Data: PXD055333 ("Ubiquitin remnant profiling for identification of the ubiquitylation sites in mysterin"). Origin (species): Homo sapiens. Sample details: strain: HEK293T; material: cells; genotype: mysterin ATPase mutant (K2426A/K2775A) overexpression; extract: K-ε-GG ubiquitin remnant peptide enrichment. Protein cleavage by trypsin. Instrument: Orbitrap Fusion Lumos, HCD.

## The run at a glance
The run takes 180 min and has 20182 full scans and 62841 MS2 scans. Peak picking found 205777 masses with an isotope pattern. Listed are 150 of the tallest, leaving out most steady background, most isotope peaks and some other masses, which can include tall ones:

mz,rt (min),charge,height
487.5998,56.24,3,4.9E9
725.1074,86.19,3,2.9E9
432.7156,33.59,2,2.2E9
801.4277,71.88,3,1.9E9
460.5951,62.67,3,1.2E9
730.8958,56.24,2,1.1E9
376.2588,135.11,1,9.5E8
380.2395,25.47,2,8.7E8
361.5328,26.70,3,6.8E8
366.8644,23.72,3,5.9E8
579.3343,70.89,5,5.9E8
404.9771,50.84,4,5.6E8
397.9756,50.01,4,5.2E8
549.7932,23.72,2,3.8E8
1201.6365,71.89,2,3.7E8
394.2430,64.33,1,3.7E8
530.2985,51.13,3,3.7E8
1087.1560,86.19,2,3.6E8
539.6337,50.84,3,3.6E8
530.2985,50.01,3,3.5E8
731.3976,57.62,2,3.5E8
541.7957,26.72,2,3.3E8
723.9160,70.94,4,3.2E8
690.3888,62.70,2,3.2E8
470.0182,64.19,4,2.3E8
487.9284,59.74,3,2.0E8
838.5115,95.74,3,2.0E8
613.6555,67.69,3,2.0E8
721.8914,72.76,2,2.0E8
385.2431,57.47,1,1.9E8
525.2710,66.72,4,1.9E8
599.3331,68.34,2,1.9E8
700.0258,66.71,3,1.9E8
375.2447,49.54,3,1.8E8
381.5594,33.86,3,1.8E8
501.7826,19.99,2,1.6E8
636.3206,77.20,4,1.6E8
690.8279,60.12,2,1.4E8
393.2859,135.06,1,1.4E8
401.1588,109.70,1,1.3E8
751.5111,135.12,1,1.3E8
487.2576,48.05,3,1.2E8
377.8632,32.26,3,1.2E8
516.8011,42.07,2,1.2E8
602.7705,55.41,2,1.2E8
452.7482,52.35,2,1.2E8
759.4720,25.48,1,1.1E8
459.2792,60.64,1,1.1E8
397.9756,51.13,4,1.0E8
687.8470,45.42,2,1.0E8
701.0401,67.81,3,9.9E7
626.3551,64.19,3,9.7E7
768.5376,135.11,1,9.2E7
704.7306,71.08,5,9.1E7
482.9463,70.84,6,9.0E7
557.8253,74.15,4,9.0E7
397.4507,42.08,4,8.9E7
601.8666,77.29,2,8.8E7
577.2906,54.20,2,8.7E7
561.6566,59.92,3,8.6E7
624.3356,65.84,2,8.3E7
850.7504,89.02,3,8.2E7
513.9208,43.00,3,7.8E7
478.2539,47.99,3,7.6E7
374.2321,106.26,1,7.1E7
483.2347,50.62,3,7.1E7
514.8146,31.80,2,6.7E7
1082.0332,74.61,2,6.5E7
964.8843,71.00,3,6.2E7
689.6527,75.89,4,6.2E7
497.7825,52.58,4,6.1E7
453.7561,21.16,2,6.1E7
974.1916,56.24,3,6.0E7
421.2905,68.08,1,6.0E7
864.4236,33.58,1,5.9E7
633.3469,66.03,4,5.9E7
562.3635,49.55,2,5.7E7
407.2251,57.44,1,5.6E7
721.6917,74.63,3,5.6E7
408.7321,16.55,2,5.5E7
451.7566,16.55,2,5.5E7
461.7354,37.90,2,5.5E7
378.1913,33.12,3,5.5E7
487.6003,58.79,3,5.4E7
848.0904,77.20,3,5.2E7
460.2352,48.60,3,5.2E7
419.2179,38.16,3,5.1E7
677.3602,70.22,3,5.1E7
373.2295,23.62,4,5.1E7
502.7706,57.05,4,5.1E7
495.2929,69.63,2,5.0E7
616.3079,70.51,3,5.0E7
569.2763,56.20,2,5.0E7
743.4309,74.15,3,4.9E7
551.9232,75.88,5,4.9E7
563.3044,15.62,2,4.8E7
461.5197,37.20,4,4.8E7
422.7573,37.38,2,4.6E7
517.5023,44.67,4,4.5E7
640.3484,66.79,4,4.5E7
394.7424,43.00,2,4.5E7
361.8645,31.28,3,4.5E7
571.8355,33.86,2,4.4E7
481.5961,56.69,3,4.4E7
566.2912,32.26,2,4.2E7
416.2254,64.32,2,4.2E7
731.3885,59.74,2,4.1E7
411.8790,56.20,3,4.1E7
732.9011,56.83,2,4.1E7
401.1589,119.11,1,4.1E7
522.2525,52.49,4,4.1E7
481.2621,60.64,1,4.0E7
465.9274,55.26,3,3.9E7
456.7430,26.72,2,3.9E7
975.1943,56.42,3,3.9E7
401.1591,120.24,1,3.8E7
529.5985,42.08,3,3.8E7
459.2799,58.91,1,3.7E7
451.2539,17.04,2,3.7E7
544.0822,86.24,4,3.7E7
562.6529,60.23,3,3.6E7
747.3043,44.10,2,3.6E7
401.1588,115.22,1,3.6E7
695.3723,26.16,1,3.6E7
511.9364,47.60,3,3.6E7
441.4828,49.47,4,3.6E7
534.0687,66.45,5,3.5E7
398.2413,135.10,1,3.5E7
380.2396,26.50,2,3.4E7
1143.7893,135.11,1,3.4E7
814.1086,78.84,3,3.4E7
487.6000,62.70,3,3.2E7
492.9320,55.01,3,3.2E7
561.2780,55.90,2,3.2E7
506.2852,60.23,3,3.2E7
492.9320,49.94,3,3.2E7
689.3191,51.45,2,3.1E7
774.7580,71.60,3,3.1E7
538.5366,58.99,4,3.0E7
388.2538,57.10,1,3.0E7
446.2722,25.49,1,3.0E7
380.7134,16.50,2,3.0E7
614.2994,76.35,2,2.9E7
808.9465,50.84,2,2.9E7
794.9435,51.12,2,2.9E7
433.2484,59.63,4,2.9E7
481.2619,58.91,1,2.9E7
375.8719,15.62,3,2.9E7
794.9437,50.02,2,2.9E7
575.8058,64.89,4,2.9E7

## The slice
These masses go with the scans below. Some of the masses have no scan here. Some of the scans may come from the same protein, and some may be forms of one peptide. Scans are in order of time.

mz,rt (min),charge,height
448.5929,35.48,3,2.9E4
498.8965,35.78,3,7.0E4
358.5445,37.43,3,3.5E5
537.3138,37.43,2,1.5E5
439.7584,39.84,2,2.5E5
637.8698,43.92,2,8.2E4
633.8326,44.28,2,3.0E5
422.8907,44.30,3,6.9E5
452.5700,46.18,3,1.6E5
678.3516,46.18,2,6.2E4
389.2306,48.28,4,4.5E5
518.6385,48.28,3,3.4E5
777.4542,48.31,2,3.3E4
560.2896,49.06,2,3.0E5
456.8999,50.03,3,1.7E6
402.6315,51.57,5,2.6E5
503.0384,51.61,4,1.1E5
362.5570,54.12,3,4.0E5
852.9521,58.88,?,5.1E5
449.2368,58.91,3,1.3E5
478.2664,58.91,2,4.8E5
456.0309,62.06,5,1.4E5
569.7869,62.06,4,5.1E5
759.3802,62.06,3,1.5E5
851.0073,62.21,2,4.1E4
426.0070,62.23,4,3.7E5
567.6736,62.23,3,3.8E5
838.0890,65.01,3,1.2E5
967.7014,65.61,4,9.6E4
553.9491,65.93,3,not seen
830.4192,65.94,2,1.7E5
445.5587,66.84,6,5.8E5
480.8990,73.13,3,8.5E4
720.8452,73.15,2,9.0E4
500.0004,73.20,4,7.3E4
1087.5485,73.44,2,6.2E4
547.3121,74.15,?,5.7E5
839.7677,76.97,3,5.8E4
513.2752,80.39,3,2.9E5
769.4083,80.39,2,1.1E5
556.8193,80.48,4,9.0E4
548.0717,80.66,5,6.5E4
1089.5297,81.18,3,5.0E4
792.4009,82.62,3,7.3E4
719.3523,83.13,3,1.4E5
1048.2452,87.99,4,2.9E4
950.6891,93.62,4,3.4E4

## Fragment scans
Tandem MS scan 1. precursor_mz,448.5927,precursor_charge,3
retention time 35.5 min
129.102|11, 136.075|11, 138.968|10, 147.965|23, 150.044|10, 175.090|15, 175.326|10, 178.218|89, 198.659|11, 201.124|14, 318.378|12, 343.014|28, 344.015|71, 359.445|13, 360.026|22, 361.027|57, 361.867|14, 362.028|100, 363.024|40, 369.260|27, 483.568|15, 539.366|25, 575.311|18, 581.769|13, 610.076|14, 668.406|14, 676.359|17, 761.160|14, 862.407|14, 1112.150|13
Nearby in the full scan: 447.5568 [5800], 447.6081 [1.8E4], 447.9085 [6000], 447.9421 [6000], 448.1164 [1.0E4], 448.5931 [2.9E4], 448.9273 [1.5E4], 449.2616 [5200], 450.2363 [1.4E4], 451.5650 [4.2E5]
Rank 1: RVLLGETGK(gg)EK - high
Labelled peaks: 129.102 is y(1)-18, 369.260 is b(3), 539.366 is b(5), 575.311 is y(4), 668.406 is b(6), 676.359 is y(5)

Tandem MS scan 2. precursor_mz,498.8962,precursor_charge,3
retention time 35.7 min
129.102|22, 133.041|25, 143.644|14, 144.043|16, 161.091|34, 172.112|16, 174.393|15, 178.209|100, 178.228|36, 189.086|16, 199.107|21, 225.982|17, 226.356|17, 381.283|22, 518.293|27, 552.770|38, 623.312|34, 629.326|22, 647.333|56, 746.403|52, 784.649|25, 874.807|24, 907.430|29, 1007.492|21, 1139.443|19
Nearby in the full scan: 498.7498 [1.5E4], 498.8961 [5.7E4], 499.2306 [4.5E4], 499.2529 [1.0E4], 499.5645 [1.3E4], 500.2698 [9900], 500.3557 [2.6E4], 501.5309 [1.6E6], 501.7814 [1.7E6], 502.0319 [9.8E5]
Rank 1: TSSDPTC(cam)VEK(gg)EK - high
Labelled peaks: 129.102 is y(1)-18, 133.041 is Imm-C(cam), 161.091 is a(2), 189.086 is b(2), 518.293 is y(3), 552.770 is y(8)^2, 629.326 is y(4)-18, 647.333 is y(4), 746.403 is y(5)

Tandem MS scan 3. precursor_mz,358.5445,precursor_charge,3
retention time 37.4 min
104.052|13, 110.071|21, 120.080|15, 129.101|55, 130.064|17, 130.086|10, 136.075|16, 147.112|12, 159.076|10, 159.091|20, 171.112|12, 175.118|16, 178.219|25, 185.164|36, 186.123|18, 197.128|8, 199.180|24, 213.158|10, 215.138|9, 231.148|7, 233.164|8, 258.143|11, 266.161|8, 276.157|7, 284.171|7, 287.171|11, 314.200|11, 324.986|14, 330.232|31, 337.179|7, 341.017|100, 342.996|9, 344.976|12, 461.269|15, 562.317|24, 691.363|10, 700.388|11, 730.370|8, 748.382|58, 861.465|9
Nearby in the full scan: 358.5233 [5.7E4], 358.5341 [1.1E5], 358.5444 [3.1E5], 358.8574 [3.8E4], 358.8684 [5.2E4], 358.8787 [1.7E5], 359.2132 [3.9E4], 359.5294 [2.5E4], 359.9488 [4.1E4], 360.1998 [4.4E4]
Rank 1: VLLGETGKEK - very high
Labelled peaks: 129.101 is y(1)-18, 130.086 is y(1)-17, 147.112 is y(1), 185.164 is a(2), 213.158 is b(2), 258.143 is y(2)-18, 276.157 is y(2), 287.171 is int(TGK), 337.179 is y(6)-18^2, 461.269 is y(4), 562.317 is y(5), 691.363 is y(6), 730.370 is y(7)-18, 748.382 is y(7), 861.465 is y(8)

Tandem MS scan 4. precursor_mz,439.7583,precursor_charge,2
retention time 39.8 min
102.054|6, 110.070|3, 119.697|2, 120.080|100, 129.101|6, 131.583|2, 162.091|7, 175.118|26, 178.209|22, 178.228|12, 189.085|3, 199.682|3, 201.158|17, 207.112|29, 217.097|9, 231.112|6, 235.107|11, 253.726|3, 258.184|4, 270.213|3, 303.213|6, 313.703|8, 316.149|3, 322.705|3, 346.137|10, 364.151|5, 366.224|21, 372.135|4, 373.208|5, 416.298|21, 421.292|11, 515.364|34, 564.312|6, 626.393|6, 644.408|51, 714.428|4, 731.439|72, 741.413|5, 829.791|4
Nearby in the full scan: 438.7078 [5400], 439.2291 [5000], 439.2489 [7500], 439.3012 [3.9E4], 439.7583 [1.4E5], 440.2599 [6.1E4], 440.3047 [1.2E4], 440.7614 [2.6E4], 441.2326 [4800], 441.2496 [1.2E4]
Rank 1: FSEVLKR - very high
Labelled peaks: 102.054 is Imm-E, 120.080 is Imm-F, 175.118 is y(1), 207.112 is a(2), 217.097 is b(2)-18, 235.107 is b(2), 258.184 is y(4)^2, 303.213 is y(2), 313.703 is y(5)-18^2, 316.149 is int(SEV), 322.705 is y(5)^2, 346.137 is b(3)-18, 364.151 is b(3), 366.224 is y(6)^2, 416.298 is y(3), 515.364 is y(4), 626.393 is y(5)-18, 644.408 is y(5), 731.439 is y(6)

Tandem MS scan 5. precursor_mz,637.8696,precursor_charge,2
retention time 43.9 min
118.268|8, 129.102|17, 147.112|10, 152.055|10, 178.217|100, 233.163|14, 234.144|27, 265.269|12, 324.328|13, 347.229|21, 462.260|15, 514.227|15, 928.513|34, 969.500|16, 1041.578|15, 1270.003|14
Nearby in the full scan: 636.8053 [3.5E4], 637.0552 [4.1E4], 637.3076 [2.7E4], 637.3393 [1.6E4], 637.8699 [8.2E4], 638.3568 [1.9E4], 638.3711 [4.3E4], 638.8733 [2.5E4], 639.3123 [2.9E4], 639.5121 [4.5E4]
Rank 1: KK(gg)ESILDLSK - moderate; or K(gg)KESILDLSK - very low
Same sequence; the site is what is uncertain.
Labelled peaks for the first candidate: 129.102 is y(1)-18, 147.112 is y(1), 234.144 is y(2), 347.229 is y(3), 462.260 is y(4), 928.513 is b(7), 1041.578 is b(8)

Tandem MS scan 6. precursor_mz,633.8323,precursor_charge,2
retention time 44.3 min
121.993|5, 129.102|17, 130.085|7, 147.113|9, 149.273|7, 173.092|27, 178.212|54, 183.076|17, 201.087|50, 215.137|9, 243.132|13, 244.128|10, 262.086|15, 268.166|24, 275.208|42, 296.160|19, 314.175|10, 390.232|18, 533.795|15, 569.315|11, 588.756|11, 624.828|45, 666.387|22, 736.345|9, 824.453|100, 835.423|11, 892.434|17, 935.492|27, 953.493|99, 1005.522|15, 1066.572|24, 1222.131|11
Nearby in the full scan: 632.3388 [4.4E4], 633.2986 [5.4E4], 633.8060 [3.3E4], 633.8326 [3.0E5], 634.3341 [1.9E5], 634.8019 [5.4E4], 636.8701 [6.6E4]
Rank 1: EAIEGTYIDKK - very high
Labelled peaks: 129.102 is y(1)-18, 130.085 is y(1)-17, 147.113 is y(1), 173.092 is a(2), 183.076 is b(2)-18, 201.087 is b(2), 215.137 is int(IE-28), 243.132 is int(IE), 244.128 is int(DK), 275.208 is y(2), 296.160 is b(3)-18, 314.175 is b(3), 390.232 is y(3), 533.795 is y(9)^2, 569.315 is y(10)^2, 624.828 is p-18^2, 666.387 is y(5), 824.453 is y(7), 935.492 is y(8)-18, 953.493 is y(8), 1066.572 is y(9)

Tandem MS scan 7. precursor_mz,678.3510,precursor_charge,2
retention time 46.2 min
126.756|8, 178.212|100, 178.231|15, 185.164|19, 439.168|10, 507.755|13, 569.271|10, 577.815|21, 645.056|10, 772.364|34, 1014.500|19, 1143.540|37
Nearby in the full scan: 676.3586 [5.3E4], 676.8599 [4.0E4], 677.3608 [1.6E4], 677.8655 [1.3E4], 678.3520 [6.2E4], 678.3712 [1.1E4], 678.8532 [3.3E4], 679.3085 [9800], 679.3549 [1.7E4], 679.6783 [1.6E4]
Rank 1: IVEK(gg)GFYTER - high
Labelled peaks: 185.164 is a(2), 507.755 is y(7)^2, 772.364 is y(6), 1014.500 is y(7), 1143.540 is y(8)

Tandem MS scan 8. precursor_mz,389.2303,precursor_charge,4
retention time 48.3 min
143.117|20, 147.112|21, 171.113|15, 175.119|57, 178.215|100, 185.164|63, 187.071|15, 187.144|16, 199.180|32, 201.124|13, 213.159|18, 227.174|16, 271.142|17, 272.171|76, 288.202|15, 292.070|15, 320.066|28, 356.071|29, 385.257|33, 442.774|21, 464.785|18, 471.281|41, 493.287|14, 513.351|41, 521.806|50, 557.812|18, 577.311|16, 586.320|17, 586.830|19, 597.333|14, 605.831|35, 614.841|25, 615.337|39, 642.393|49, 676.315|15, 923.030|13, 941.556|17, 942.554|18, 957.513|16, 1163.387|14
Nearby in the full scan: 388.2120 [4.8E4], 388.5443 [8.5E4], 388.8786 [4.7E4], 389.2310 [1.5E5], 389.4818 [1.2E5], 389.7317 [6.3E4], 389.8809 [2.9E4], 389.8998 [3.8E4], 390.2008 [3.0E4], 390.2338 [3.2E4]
Rank 1: VLLGETGK(gg)EKLPR - very high
Labelled peaks: 143.117 is int(LG-28), 171.113 is int(LG), 175.119 is y(1), 185.164 is a(2), 187.071 is int(GE), 199.180 is int(LL-28), 213.159 is b(2), 227.174 is int(LL), 272.171 is y(2), 385.257 is y(3), 442.774 is y(6)^2, 471.281 is y(7)^2, 513.351 is y(4), 521.806 is y(8)^2, 577.311 is y(9)-18^2, 586.320 is y(9)^2, 605.831 is y(10)-18^2, 614.841 is y(10)^2, 642.393 is y(5), 941.556 is y(7), 942.554 is y(7)+i

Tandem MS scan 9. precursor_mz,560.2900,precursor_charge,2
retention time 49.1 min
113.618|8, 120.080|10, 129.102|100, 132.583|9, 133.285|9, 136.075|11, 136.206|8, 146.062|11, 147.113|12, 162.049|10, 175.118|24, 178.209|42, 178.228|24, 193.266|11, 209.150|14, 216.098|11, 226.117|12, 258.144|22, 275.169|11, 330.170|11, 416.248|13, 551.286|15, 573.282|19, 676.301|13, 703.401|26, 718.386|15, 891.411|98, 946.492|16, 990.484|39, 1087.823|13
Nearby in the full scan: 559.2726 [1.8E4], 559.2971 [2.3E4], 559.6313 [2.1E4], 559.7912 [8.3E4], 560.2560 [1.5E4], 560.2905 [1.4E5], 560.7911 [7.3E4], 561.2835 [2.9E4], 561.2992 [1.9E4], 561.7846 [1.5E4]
Rank 1: no reliable match

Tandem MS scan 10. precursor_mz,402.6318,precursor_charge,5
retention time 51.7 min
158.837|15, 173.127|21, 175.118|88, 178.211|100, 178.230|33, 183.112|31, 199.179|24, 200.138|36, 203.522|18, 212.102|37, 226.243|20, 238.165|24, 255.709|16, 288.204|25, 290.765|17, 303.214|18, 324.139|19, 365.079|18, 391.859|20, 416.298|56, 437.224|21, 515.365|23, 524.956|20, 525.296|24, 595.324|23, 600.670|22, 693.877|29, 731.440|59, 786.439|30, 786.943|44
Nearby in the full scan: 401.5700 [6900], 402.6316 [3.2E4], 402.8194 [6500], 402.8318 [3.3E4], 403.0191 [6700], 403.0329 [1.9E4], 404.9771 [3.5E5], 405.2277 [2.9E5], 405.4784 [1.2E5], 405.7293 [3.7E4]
Relative to scan 4, this peptide measures about 1130.62 Da heavier. Shared peaks include that scan's y(1), y(2), y(3), y(4) and y(6).
Rank 1: LPNLGKHEK(gg)FSEVLKR - moderate; or LPNLGK(gg)HEKFSEVLKR - very low
Same sequence; the site is what is uncertain.
Labelled peaks for the first candidate: 175.118 is y(1), 200.138 is y(3)-17^2, 303.214 is y(2), 416.298 is y(3), 515.365 is y(4), 693.877 is y(10)^2, 731.440 is y(6), 786.439 is y(12)^2, 786.943 is y(12)^2+i

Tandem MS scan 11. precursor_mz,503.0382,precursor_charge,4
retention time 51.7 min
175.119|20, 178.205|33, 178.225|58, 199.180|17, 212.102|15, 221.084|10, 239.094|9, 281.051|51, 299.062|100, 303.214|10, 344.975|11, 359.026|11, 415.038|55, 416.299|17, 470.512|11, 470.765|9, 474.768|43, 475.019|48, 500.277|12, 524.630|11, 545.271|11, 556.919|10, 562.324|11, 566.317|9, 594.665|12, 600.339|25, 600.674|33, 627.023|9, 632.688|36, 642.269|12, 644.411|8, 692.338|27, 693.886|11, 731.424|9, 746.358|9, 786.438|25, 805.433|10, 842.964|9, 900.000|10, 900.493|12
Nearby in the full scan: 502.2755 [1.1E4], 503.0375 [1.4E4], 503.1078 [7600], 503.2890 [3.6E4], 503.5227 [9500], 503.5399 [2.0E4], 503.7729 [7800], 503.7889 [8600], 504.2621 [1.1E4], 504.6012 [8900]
Relative to scan 4, this peptide measures about 1130.62 Da heavier. The peaks in common include that scan's y(1), y(2), y(3) and y(5).
Rank 1: LPNLGKHEK(gg)FSEVLKR - low; or LPNLGK(gg)HEKFSEVLKR - very low
Same sequence; the site is what is uncertain.
Labelled peaks for the first candidate: 175.119 is y(1), 303.214 is y(2), 416.299 is y(3), 474.768 is y(15)^4, 475.019 is y(15)^4+i, 524.630 is y(12)^3, 562.324 is y(13)^3, 566.317 is b(9)^2, 600.339 is y(14)^3, 600.674 is y(14)^3+i, 632.688 is y(15)^3, 644.411 is y(5), 693.886 is y(10)^2, 786.438 is y(12)^2, 900.000 is y(14)^2

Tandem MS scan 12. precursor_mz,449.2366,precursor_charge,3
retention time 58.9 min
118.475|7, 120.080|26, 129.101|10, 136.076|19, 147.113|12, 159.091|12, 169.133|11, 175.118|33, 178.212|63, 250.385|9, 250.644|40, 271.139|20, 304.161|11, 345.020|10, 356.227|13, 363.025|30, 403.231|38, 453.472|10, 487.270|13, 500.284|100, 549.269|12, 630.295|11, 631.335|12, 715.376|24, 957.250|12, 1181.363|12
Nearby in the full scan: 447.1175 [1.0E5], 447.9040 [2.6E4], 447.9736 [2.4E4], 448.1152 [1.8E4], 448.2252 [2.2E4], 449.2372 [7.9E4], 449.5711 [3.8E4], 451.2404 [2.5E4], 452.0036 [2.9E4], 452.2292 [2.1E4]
Rank 1: IK(gg)MIDMPVER - very high
Labelled peaks: 175.118 is y(1), 250.644 is y(4)^2, 304.161 is y(2), 356.227 is b(2), 403.231 is y(3), 487.270 is b(3), 500.284 is y(4), 631.335 is y(5), 715.376 is b(5)

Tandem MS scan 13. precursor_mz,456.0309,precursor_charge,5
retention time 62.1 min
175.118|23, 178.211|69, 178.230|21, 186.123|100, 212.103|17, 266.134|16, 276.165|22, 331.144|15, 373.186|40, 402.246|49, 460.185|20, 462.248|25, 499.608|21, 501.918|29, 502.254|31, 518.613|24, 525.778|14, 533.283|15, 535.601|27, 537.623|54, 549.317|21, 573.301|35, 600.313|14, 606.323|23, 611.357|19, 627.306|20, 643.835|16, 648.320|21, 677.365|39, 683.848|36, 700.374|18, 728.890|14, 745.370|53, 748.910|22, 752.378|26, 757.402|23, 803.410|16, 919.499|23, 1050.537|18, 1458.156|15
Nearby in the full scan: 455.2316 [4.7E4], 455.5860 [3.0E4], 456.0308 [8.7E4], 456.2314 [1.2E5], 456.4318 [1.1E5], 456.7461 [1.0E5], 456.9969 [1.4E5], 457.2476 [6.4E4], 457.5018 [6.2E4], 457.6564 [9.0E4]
Rank 1: MAQEVLTHLK(gg)EHPDAWTR - very high
Labelled peaks: 175.118 is y(1), 276.165 is y(2), 331.144 is b(3), 373.186 is y(6)^2, 460.185 is b(4), 462.248 is y(3), 501.918 is y(11)^3, 502.254 is y(11)^3+i, 533.283 is y(4), 535.601 is y(12)^3, 573.301 is y(13)^3, 606.323 is y(14)^3, 627.306 is y(9)^2, 648.320 is y(5), 683.848 is y(10)^2, 745.370 is y(6), 752.378 is y(11)^2

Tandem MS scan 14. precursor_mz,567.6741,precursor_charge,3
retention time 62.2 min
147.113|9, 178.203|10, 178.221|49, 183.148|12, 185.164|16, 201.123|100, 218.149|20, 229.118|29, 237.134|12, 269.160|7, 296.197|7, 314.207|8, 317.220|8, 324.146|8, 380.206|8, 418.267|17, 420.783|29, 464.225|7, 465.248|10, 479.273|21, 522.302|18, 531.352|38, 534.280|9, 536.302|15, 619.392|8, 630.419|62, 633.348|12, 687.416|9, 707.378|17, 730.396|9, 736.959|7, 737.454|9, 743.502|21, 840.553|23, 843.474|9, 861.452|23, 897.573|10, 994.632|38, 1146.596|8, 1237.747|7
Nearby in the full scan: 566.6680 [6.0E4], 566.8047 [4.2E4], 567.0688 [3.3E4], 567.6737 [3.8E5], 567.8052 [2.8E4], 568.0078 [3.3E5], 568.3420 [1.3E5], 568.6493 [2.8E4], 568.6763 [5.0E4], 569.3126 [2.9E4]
Rank 1: DIVHK(gg)PGPIVLTVAK - very high
Labelled peaks: 147.113 is y(1), 201.123 is a(2), 218.149 is y(2), 229.118 is b(2), 237.134 is int(VH), 296.197 is int(VLT-18), 314.207 is int(VLT), 317.220 is y(3), 380.206 is int(HK(gg)), 418.267 is y(4), 420.783 is y(8)^2, 465.248 is b(4), 479.273 is int(VHK(gg)), 531.352 is y(5), 534.280 is int(HK(gg)PG), 536.302 is b(9)^2, 630.419 is y(6), 687.416 is y(12)^2, 707.378 is b(5), 736.959 is y(13)^2, 743.502 is y(7), 840.553 is y(8), 861.452 is b(7), 897.573 is y(9), 994.632 is y(10)

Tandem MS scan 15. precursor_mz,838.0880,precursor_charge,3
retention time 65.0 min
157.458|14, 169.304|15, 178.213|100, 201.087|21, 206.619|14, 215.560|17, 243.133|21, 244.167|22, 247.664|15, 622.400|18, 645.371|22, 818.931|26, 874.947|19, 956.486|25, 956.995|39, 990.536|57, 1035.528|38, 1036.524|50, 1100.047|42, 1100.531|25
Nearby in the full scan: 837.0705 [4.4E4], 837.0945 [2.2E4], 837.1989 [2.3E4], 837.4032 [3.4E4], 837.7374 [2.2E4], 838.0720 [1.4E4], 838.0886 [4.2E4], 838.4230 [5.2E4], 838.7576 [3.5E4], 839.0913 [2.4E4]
Rank 1: EAIEGTYIDKK(gg)C(cam)PFTGNVSIR - low; or EAIEGTYIDK(gg)KC(cam)PFTGNVSIR - very low
Same sequence; the site is what is uncertain.
Labelled peaks for the first candidate: 201.087 is b(2), 645.371 is y(6), 874.947 is y(14)^2, 956.486 is y(15)^2, 956.995 is y(15)^2+i, 990.536 is y(9), 1035.528 is y(17)^2, 1100.047 is y(18)^2

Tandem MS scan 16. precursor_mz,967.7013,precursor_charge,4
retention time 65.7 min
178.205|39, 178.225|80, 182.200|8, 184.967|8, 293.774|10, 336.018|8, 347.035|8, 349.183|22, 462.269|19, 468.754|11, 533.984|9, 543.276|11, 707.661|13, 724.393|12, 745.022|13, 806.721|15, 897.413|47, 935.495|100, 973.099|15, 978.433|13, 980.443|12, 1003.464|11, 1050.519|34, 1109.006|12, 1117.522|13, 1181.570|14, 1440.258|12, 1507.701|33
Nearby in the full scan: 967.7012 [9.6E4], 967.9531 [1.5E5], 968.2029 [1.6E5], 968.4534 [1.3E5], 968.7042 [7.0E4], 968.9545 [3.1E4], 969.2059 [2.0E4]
Rank 1: HGGYKPSDEHK(gg)TDLNPDNLQGGDDLDPNYVLSSR - moderate; or HGGYK(gg)PSDEHKTDLNPDNLQGGDDLDPNYVLSSR - very low
Same sequence; the site is what is uncertain.
Labelled peaks for the first candidate: 349.183 is y(3), 462.269 is y(4), 543.276 is b(5), 724.393 is y(6), 745.022 is b(19)^3, 806.721 is b(21)^3, 897.413 is b(15)^2, 935.495 is y(8), 978.433 is b(26)^3, 980.443 is y(18)-18^2, 1003.464 is b(17)^2, 1050.519 is y(9), 1507.701 is y(14)

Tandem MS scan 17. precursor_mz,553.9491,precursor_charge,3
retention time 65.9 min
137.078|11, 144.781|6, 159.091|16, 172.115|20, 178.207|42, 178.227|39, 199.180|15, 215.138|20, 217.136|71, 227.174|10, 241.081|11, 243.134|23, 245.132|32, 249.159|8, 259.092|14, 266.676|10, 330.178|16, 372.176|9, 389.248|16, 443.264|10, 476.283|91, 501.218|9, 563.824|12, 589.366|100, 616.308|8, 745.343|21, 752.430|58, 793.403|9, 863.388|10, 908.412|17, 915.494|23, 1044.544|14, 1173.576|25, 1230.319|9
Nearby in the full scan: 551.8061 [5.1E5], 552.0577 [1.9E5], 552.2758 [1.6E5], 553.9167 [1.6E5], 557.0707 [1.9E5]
Rank 1: MLLEEEYYLSK(gg)K - high; or MLLEEEYYLSKK(gg) - very low
Same sequence; the site is what is uncertain.
Labelled peaks for the first candidate: 199.180 is int(LL-28), 215.138 is int(LE-28), 217.136 is a(2), 227.174 is int(LL), 241.081 is int(EE-18), 243.134 is int(LE), 245.132 is b(2), 259.092 is int(EE), 330.178 is int(SK(gg)), 372.176 is int(LEE), 389.248 is y(2), 443.264 is int(LSK(gg)), 476.283 is y(3), 501.218 is int(LEEE), 589.366 is y(4), 616.308 is b(5), 745.343 is b(6), 752.430 is y(5), 908.412 is b(7), 915.494 is y(6), 1044.544 is y(7), 1173.576 is y(8)

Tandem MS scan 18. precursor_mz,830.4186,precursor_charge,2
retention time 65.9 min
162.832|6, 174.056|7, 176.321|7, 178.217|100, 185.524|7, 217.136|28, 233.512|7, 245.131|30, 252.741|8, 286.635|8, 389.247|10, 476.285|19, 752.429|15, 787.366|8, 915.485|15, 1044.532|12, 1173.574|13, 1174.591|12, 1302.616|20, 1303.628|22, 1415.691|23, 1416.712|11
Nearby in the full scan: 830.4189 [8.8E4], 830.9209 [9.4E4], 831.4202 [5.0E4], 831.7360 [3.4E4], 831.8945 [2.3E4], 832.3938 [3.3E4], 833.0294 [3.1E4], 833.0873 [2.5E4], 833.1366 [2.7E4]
Same neutral mass as scan 17, at another charge and at about the same time. Recurring here: that scan's b(2), y(2), y(3), y(5), y(6), y(7) and y(8).
Rank 1: MLLEEEYYLSK(gg)K - high; or MLLEEEYYLSKK(gg) - very low
Same sequence; the site is what is uncertain.
Labelled peaks for the first candidate: 217.136 is a(2), 245.131 is b(2), 389.247 is y(2), 476.285 is y(3), 752.429 is y(5), 915.485 is y(6), 1044.532 is y(7), 1173.574 is y(8), 1302.616 is y(9), 1303.628 is y(9)+i, 1415.691 is y(10)

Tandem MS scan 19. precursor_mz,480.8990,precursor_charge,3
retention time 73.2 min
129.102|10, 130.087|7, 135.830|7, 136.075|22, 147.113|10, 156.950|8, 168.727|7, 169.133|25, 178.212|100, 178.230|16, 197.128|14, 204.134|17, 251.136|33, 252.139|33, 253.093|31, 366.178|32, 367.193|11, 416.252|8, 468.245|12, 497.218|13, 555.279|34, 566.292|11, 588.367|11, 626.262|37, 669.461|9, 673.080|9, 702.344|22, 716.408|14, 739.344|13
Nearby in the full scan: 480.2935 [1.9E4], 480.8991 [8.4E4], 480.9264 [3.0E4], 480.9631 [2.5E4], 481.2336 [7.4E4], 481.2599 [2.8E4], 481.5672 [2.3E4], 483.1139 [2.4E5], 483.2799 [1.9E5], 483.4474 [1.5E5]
Rank 1: DHIMEIFSTYGK - very high
Labelled peaks: 129.102 is y(1)-18, 130.087 is y(1)-17, 136.075 is Imm-Y, 147.113 is y(1), 204.134 is y(2), 253.093 is b(2), 366.178 is b(3), 367.193 is y(3), 468.245 is y(4), 497.218 is b(4), 555.279 is y(5), 626.262 is b(5), 702.344 is y(6), 739.344 is b(6)

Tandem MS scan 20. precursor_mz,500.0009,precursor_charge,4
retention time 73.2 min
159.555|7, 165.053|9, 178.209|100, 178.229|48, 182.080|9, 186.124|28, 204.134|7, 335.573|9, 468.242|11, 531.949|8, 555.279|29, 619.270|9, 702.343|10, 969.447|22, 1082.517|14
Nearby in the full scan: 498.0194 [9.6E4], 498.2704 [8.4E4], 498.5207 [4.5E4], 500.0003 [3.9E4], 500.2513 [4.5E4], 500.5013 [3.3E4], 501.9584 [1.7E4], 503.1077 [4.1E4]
Against scan 19, this peptide measures about 556.30 Da heavier. The peaks in common include that scan's y(2), y(4), y(5) and y(6).
Rank 1: NVTK(gg)DHIMEIFSTYGK - high
Labelled peaks: 186.124 is a(2), 204.134 is y(2), 468.242 is y(4), 555.279 is y(5), 702.343 is y(6)

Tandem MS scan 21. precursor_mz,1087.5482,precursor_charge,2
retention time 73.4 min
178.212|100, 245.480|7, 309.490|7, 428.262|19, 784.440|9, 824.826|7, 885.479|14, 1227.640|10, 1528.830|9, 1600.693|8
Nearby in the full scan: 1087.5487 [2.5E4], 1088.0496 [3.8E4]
Rank 1: K(gg)AC(cam)GDSTLTQITAGLDPVGR - low
Labelled peaks: 428.262 is y(4), 784.440 is y(8), 885.479 is y(9), 1528.830 is y(15)

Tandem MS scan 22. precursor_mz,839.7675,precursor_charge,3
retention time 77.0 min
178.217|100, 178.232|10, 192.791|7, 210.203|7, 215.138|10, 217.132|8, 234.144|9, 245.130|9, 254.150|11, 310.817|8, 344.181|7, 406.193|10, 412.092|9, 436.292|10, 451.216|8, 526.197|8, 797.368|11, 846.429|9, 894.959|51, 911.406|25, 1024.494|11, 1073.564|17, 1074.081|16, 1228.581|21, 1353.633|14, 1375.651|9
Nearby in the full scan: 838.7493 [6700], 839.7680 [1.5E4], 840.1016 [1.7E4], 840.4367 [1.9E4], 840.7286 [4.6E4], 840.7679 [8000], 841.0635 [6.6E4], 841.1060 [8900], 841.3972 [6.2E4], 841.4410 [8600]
Rank 1: EIEPFLPPLKPDYC(cam)VK(gg)QAMK - low; or EIEPFLPPLKPDYC(cam)VKQAMK(gg) - very low
Same sequence; the site is what is uncertain.
Labelled peaks for the first candidate: 215.138 is a(2), 344.181 is a(3), 436.292 is int(PPLK), 451.216 is b(4)-18, 846.429 is y(13)^2, 894.959 is y(14)^2, 1073.564 is y(17)^2, 1353.633 is y(10)

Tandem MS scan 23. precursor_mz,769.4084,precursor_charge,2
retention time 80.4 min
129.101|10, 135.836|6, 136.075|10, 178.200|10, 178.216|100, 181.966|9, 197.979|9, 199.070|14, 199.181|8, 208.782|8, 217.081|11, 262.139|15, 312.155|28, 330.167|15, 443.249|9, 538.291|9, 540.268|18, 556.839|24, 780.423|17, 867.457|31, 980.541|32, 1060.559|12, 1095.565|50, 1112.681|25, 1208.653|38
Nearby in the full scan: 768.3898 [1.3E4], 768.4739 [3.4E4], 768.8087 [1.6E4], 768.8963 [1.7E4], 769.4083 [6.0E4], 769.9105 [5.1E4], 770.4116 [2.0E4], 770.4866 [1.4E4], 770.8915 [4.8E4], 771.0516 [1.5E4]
Rank 1: ESILDLSK(gg)YIDK - very high
Labelled peaks: 129.101 is y(1)-18, 136.075 is Imm-Y, 199.070 is b(2)-18, 217.081 is b(2), 262.139 is y(2), 312.155 is b(3)-18, 330.167 is b(3), 443.249 is b(4), 538.291 is y(4), 540.268 is b(5)-18, 780.423 is y(5), 867.457 is y(6), 980.541 is y(7), 1095.565 is y(8), 1208.653 is y(9)

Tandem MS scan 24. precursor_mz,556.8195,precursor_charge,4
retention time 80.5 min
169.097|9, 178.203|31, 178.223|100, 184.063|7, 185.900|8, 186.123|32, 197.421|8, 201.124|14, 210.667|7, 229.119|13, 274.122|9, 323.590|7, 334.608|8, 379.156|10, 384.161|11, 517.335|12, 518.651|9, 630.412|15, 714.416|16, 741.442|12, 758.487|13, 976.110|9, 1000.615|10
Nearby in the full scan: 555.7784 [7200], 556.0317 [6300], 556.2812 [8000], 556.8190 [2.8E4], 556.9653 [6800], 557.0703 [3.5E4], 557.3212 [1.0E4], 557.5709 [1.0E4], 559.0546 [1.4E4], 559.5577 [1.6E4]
Rank 1: NVDILKDPETVK(gg)QLGSILK - low; or NVDILK(gg)DPETVKQLGSILK - very low
Same sequence; the site is what is uncertain.
Labelled peaks for the first candidate: 186.123 is a(2), 517.335 is y(5), 630.412 is y(6), 741.442 is y(7)-17, 758.487 is y(7), 1000.615 is y(8)

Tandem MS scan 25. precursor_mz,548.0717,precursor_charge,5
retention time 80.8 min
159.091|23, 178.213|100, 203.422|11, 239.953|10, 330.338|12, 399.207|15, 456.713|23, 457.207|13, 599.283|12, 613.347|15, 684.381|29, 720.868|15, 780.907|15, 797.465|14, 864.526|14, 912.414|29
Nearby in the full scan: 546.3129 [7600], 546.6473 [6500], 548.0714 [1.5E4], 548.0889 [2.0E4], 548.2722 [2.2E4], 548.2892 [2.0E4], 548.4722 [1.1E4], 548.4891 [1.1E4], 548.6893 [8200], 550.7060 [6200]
Rank 1: GIWHNDNK(gg)TFLVWVNEEDHLR - low
Labelled peaks: 159.091 is Imm-W, 456.713 is y(7)^2, 599.283 is y(9)^2, 720.868 is b(11)^2, 912.414 is y(7)

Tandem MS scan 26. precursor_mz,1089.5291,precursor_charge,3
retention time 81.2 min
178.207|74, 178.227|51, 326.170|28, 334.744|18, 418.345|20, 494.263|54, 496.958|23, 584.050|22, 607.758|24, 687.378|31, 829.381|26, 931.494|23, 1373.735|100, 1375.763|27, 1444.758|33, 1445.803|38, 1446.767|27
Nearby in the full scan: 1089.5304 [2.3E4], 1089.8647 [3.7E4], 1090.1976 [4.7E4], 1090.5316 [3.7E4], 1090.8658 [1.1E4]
Rank 1: MEDPGSVLSTAC(cam)GTPGYVAPEVLAQK(gg)PYSK - low
Labelled peaks: 326.170 is int(PEV), 494.263 is y(4), 687.378 is y(11)^2, 829.381 is b(8), 1373.735 is y(11)

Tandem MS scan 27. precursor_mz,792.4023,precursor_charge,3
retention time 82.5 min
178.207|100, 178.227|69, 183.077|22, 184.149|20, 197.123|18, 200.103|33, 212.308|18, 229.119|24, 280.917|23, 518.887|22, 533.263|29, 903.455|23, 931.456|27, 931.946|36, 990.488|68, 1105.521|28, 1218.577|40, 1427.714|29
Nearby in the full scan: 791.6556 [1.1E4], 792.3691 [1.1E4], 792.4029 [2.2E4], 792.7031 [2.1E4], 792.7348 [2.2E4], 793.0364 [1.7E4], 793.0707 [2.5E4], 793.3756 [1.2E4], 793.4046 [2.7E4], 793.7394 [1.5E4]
Rank 1: no reliable match

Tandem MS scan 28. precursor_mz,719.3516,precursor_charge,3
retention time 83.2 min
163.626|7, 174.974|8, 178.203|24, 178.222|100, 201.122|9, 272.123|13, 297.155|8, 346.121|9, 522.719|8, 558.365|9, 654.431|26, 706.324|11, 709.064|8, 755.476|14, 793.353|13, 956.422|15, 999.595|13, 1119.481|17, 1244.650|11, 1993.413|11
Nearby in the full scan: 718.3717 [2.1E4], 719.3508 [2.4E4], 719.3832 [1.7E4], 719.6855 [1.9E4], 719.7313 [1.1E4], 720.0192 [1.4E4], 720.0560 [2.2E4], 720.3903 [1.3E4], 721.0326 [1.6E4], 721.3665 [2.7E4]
Rank 1: DLK(gg)PENLLYYSLDEDSK - high
Labelled peaks: 201.122 is a(2), 706.324 is y(6), 793.353 is y(7), 956.422 is y(8), 1119.481 is y(9)

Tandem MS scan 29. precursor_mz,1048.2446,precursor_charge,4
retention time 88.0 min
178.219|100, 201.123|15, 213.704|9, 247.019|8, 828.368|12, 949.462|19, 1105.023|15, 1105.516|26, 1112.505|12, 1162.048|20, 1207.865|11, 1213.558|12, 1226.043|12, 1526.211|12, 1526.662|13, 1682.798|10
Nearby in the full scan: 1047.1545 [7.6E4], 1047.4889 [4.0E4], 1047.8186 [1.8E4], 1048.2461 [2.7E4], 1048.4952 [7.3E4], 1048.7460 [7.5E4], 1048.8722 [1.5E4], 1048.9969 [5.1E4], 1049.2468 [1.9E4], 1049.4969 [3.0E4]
Rank 1: DLEAADAAALQAGNGEEEILPHC(cam)NLQVFTYTC(cam)DVGK(gg)R - low
Labelled peaks: 201.123 is a(2), 828.368 is b(9), 949.462 is y(7), 1105.023 is y(17)^2, 1105.516 is y(17)^2+i, 1112.505 is y(8), 1213.558 is y(9)

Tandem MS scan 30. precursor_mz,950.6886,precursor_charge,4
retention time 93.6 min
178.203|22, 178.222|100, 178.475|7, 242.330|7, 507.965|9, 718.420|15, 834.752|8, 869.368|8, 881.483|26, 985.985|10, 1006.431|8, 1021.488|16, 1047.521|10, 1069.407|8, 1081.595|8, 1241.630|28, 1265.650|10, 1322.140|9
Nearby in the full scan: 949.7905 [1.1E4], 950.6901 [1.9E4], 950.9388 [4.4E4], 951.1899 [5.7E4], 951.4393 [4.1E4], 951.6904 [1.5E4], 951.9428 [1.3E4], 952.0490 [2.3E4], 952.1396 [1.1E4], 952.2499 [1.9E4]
Rank 1: SSWVMTC(cam)AYAPSGNFVAC(cam)GGLDNIC(cam)SIYSLK(gg)TR - low
Labelled peaks: 718.420 is y(5), 881.483 is y(6), 985.985 is y(16)^2, 1021.488 is y(17)^2, 1081.595 is y(8), 1241.630 is y(9), 1322.140 is y(23)^2

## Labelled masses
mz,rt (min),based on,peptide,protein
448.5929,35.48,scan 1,RVLLGETGK(gg)EK,RPS11
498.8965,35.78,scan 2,TSSDPTC(cam)VEK(gg)EK,XPO1
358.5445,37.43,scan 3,VLLGETGKEK,RPS11
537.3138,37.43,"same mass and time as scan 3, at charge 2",VLLGETGKEK,RPS11
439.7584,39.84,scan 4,FSEVLKR,CKB
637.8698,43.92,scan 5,KK(gg)ESILDLSK (site uncertain),LSM7
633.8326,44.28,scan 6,EAIEGTYIDKK,RPS11
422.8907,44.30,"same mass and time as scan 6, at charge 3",EAIEGTYIDKK,RPS11
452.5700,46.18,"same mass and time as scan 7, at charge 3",IVEK(gg)GFYTER,CAMK1
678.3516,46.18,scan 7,IVEK(gg)GFYTER,CAMK1
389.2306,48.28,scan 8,VLLGETGK(gg)EKLPR,RPS11
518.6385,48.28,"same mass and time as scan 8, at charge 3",VLLGETGK(gg)EKLPR,RPS11
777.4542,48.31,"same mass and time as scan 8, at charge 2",VLLGETGK(gg)EKLPR,RPS11
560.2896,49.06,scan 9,unknown,-
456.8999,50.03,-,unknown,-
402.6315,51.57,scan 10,LPNLGKHEK(gg)FSEVLKR (site uncertain),CKB
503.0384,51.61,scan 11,LPNLGKHEK(gg)FSEVLKR (site uncertain),CKB
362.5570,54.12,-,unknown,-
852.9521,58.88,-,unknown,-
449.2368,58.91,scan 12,IK(gg)MIDMPVER,RNPS1
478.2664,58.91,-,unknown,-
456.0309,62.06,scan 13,MAQEVLTHLK(gg)EHPDAWTR,XPO1
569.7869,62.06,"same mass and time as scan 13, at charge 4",MAQEVLTHLK(gg)EHPDAWTR,XPO1
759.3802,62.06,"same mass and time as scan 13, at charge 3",MAQEVLTHLK(gg)EHPDAWTR,XPO1
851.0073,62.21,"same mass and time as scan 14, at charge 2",DIVHK(gg)PGPIVLTVAK,DVL2
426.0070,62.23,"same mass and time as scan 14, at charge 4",DIVHK(gg)PGPIVLTVAK,DVL2
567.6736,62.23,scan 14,DIVHK(gg)PGPIVLTVAK,DVL2
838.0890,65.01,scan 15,EAIEGTYIDKK(gg)C(cam)PFTGNVSIR (site uncertain),RPS11
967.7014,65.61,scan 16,HGGYKPSDEHK(gg)TDLNPDNLQGGDDLDPNYVLSSR (site uncertain),CKB
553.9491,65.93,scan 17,MLLEEEYYLSK(gg)K (site uncertain),MYSM1
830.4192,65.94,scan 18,MLLEEEYYLSK(gg)K (site uncertain),MYSM1
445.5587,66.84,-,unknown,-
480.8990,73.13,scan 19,DHIMEIFSTYGK,RNPS1
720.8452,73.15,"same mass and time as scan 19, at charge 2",DHIMEIFSTYGK,RNPS1
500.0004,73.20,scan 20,NVTK(gg)DHIMEIFSTYGK,RNPS1
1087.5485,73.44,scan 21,K(gg)AC(cam)GDSTLTQITAGLDPVGR (uncertain),"GNB2, if the peptide is right"
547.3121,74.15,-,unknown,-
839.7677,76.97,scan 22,EIEPFLPPLKPDYC(cam)VK(gg)QAMK (uncertain),"RDH10, if the peptide is right"
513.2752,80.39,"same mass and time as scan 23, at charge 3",ESILDLSK(gg)YIDK,LSM7
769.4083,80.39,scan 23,ESILDLSK(gg)YIDK,LSM7
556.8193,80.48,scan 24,NVDILKDPETVK(gg)QLGSILK (only a guess),"XPO1, if the peptide is right"
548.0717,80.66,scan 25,GIWHNDNK(gg)TFLVWVNEEDHLR (uncertain),"CKB, if the peptide is right"
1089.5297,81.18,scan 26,MEDPGSVLSTAC(cam)GTPGYVAPEVLAQK(gg)PYSK (uncertain),"CAMK1, if the peptide is right"
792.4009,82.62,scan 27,unknown,-
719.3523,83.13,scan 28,DLK(gg)PENLLYYSLDEDSK,CAMK1
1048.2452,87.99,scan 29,DLEAADAAALQAGNGEEEILPHC(cam)NLQVFTYTC(cam)DVGK(gg)R (uncertain),"RDH10, if the peptide is right"
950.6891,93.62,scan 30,SSWVMTC(cam)AYAPSGNFVAC(cam)GGLDNIC(cam)SIYSLK(gg)TR (uncertain),"GNB2, if the peptide is right"

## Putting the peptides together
- Scans 1, 3, 6, 8 and 15: 5 peptides of Small ribosomal subunit protein uS17 (RPS11, P62280). These scans cover residues 22-35 and 49-69 of its 158 residues.
- Scans 2 and 13: 2 peptides of Exportin-1 (XPO1, O14980). These scans cover residues 45-62 and 113-124 of its 1071 residues. Scan 24 may belong here too.
- Scans 4, 10, 11 and 16: 3 peptides of Creatine kinase B-type (CKB, P12277). These scans cover residues 97-130 and 299-314 of its 381 residues. Scan 25 may belong here too.
- Scans 5 and 23: 2 peptides of U6 snRNA-associated Sm-like protein LSm7 (LSM7, Q9UK45). These scans cover residues 8-21 of its 103 residues.
- Scans 7 and 28: 2 peptides of Calcium/calmodulin-dependent protein kinase type 1 (CAMK1, Q14012). These scans cover residues 107-116 and 141-157 of its 370 residues. Scan 26 may belong here too.
- Scans 12, 19 and 20: 3 peptides of RNA-binding protein with serine-rich domain 1 (RNPS1, Q15287). These scans cover residues 171-196 of its 305 residues.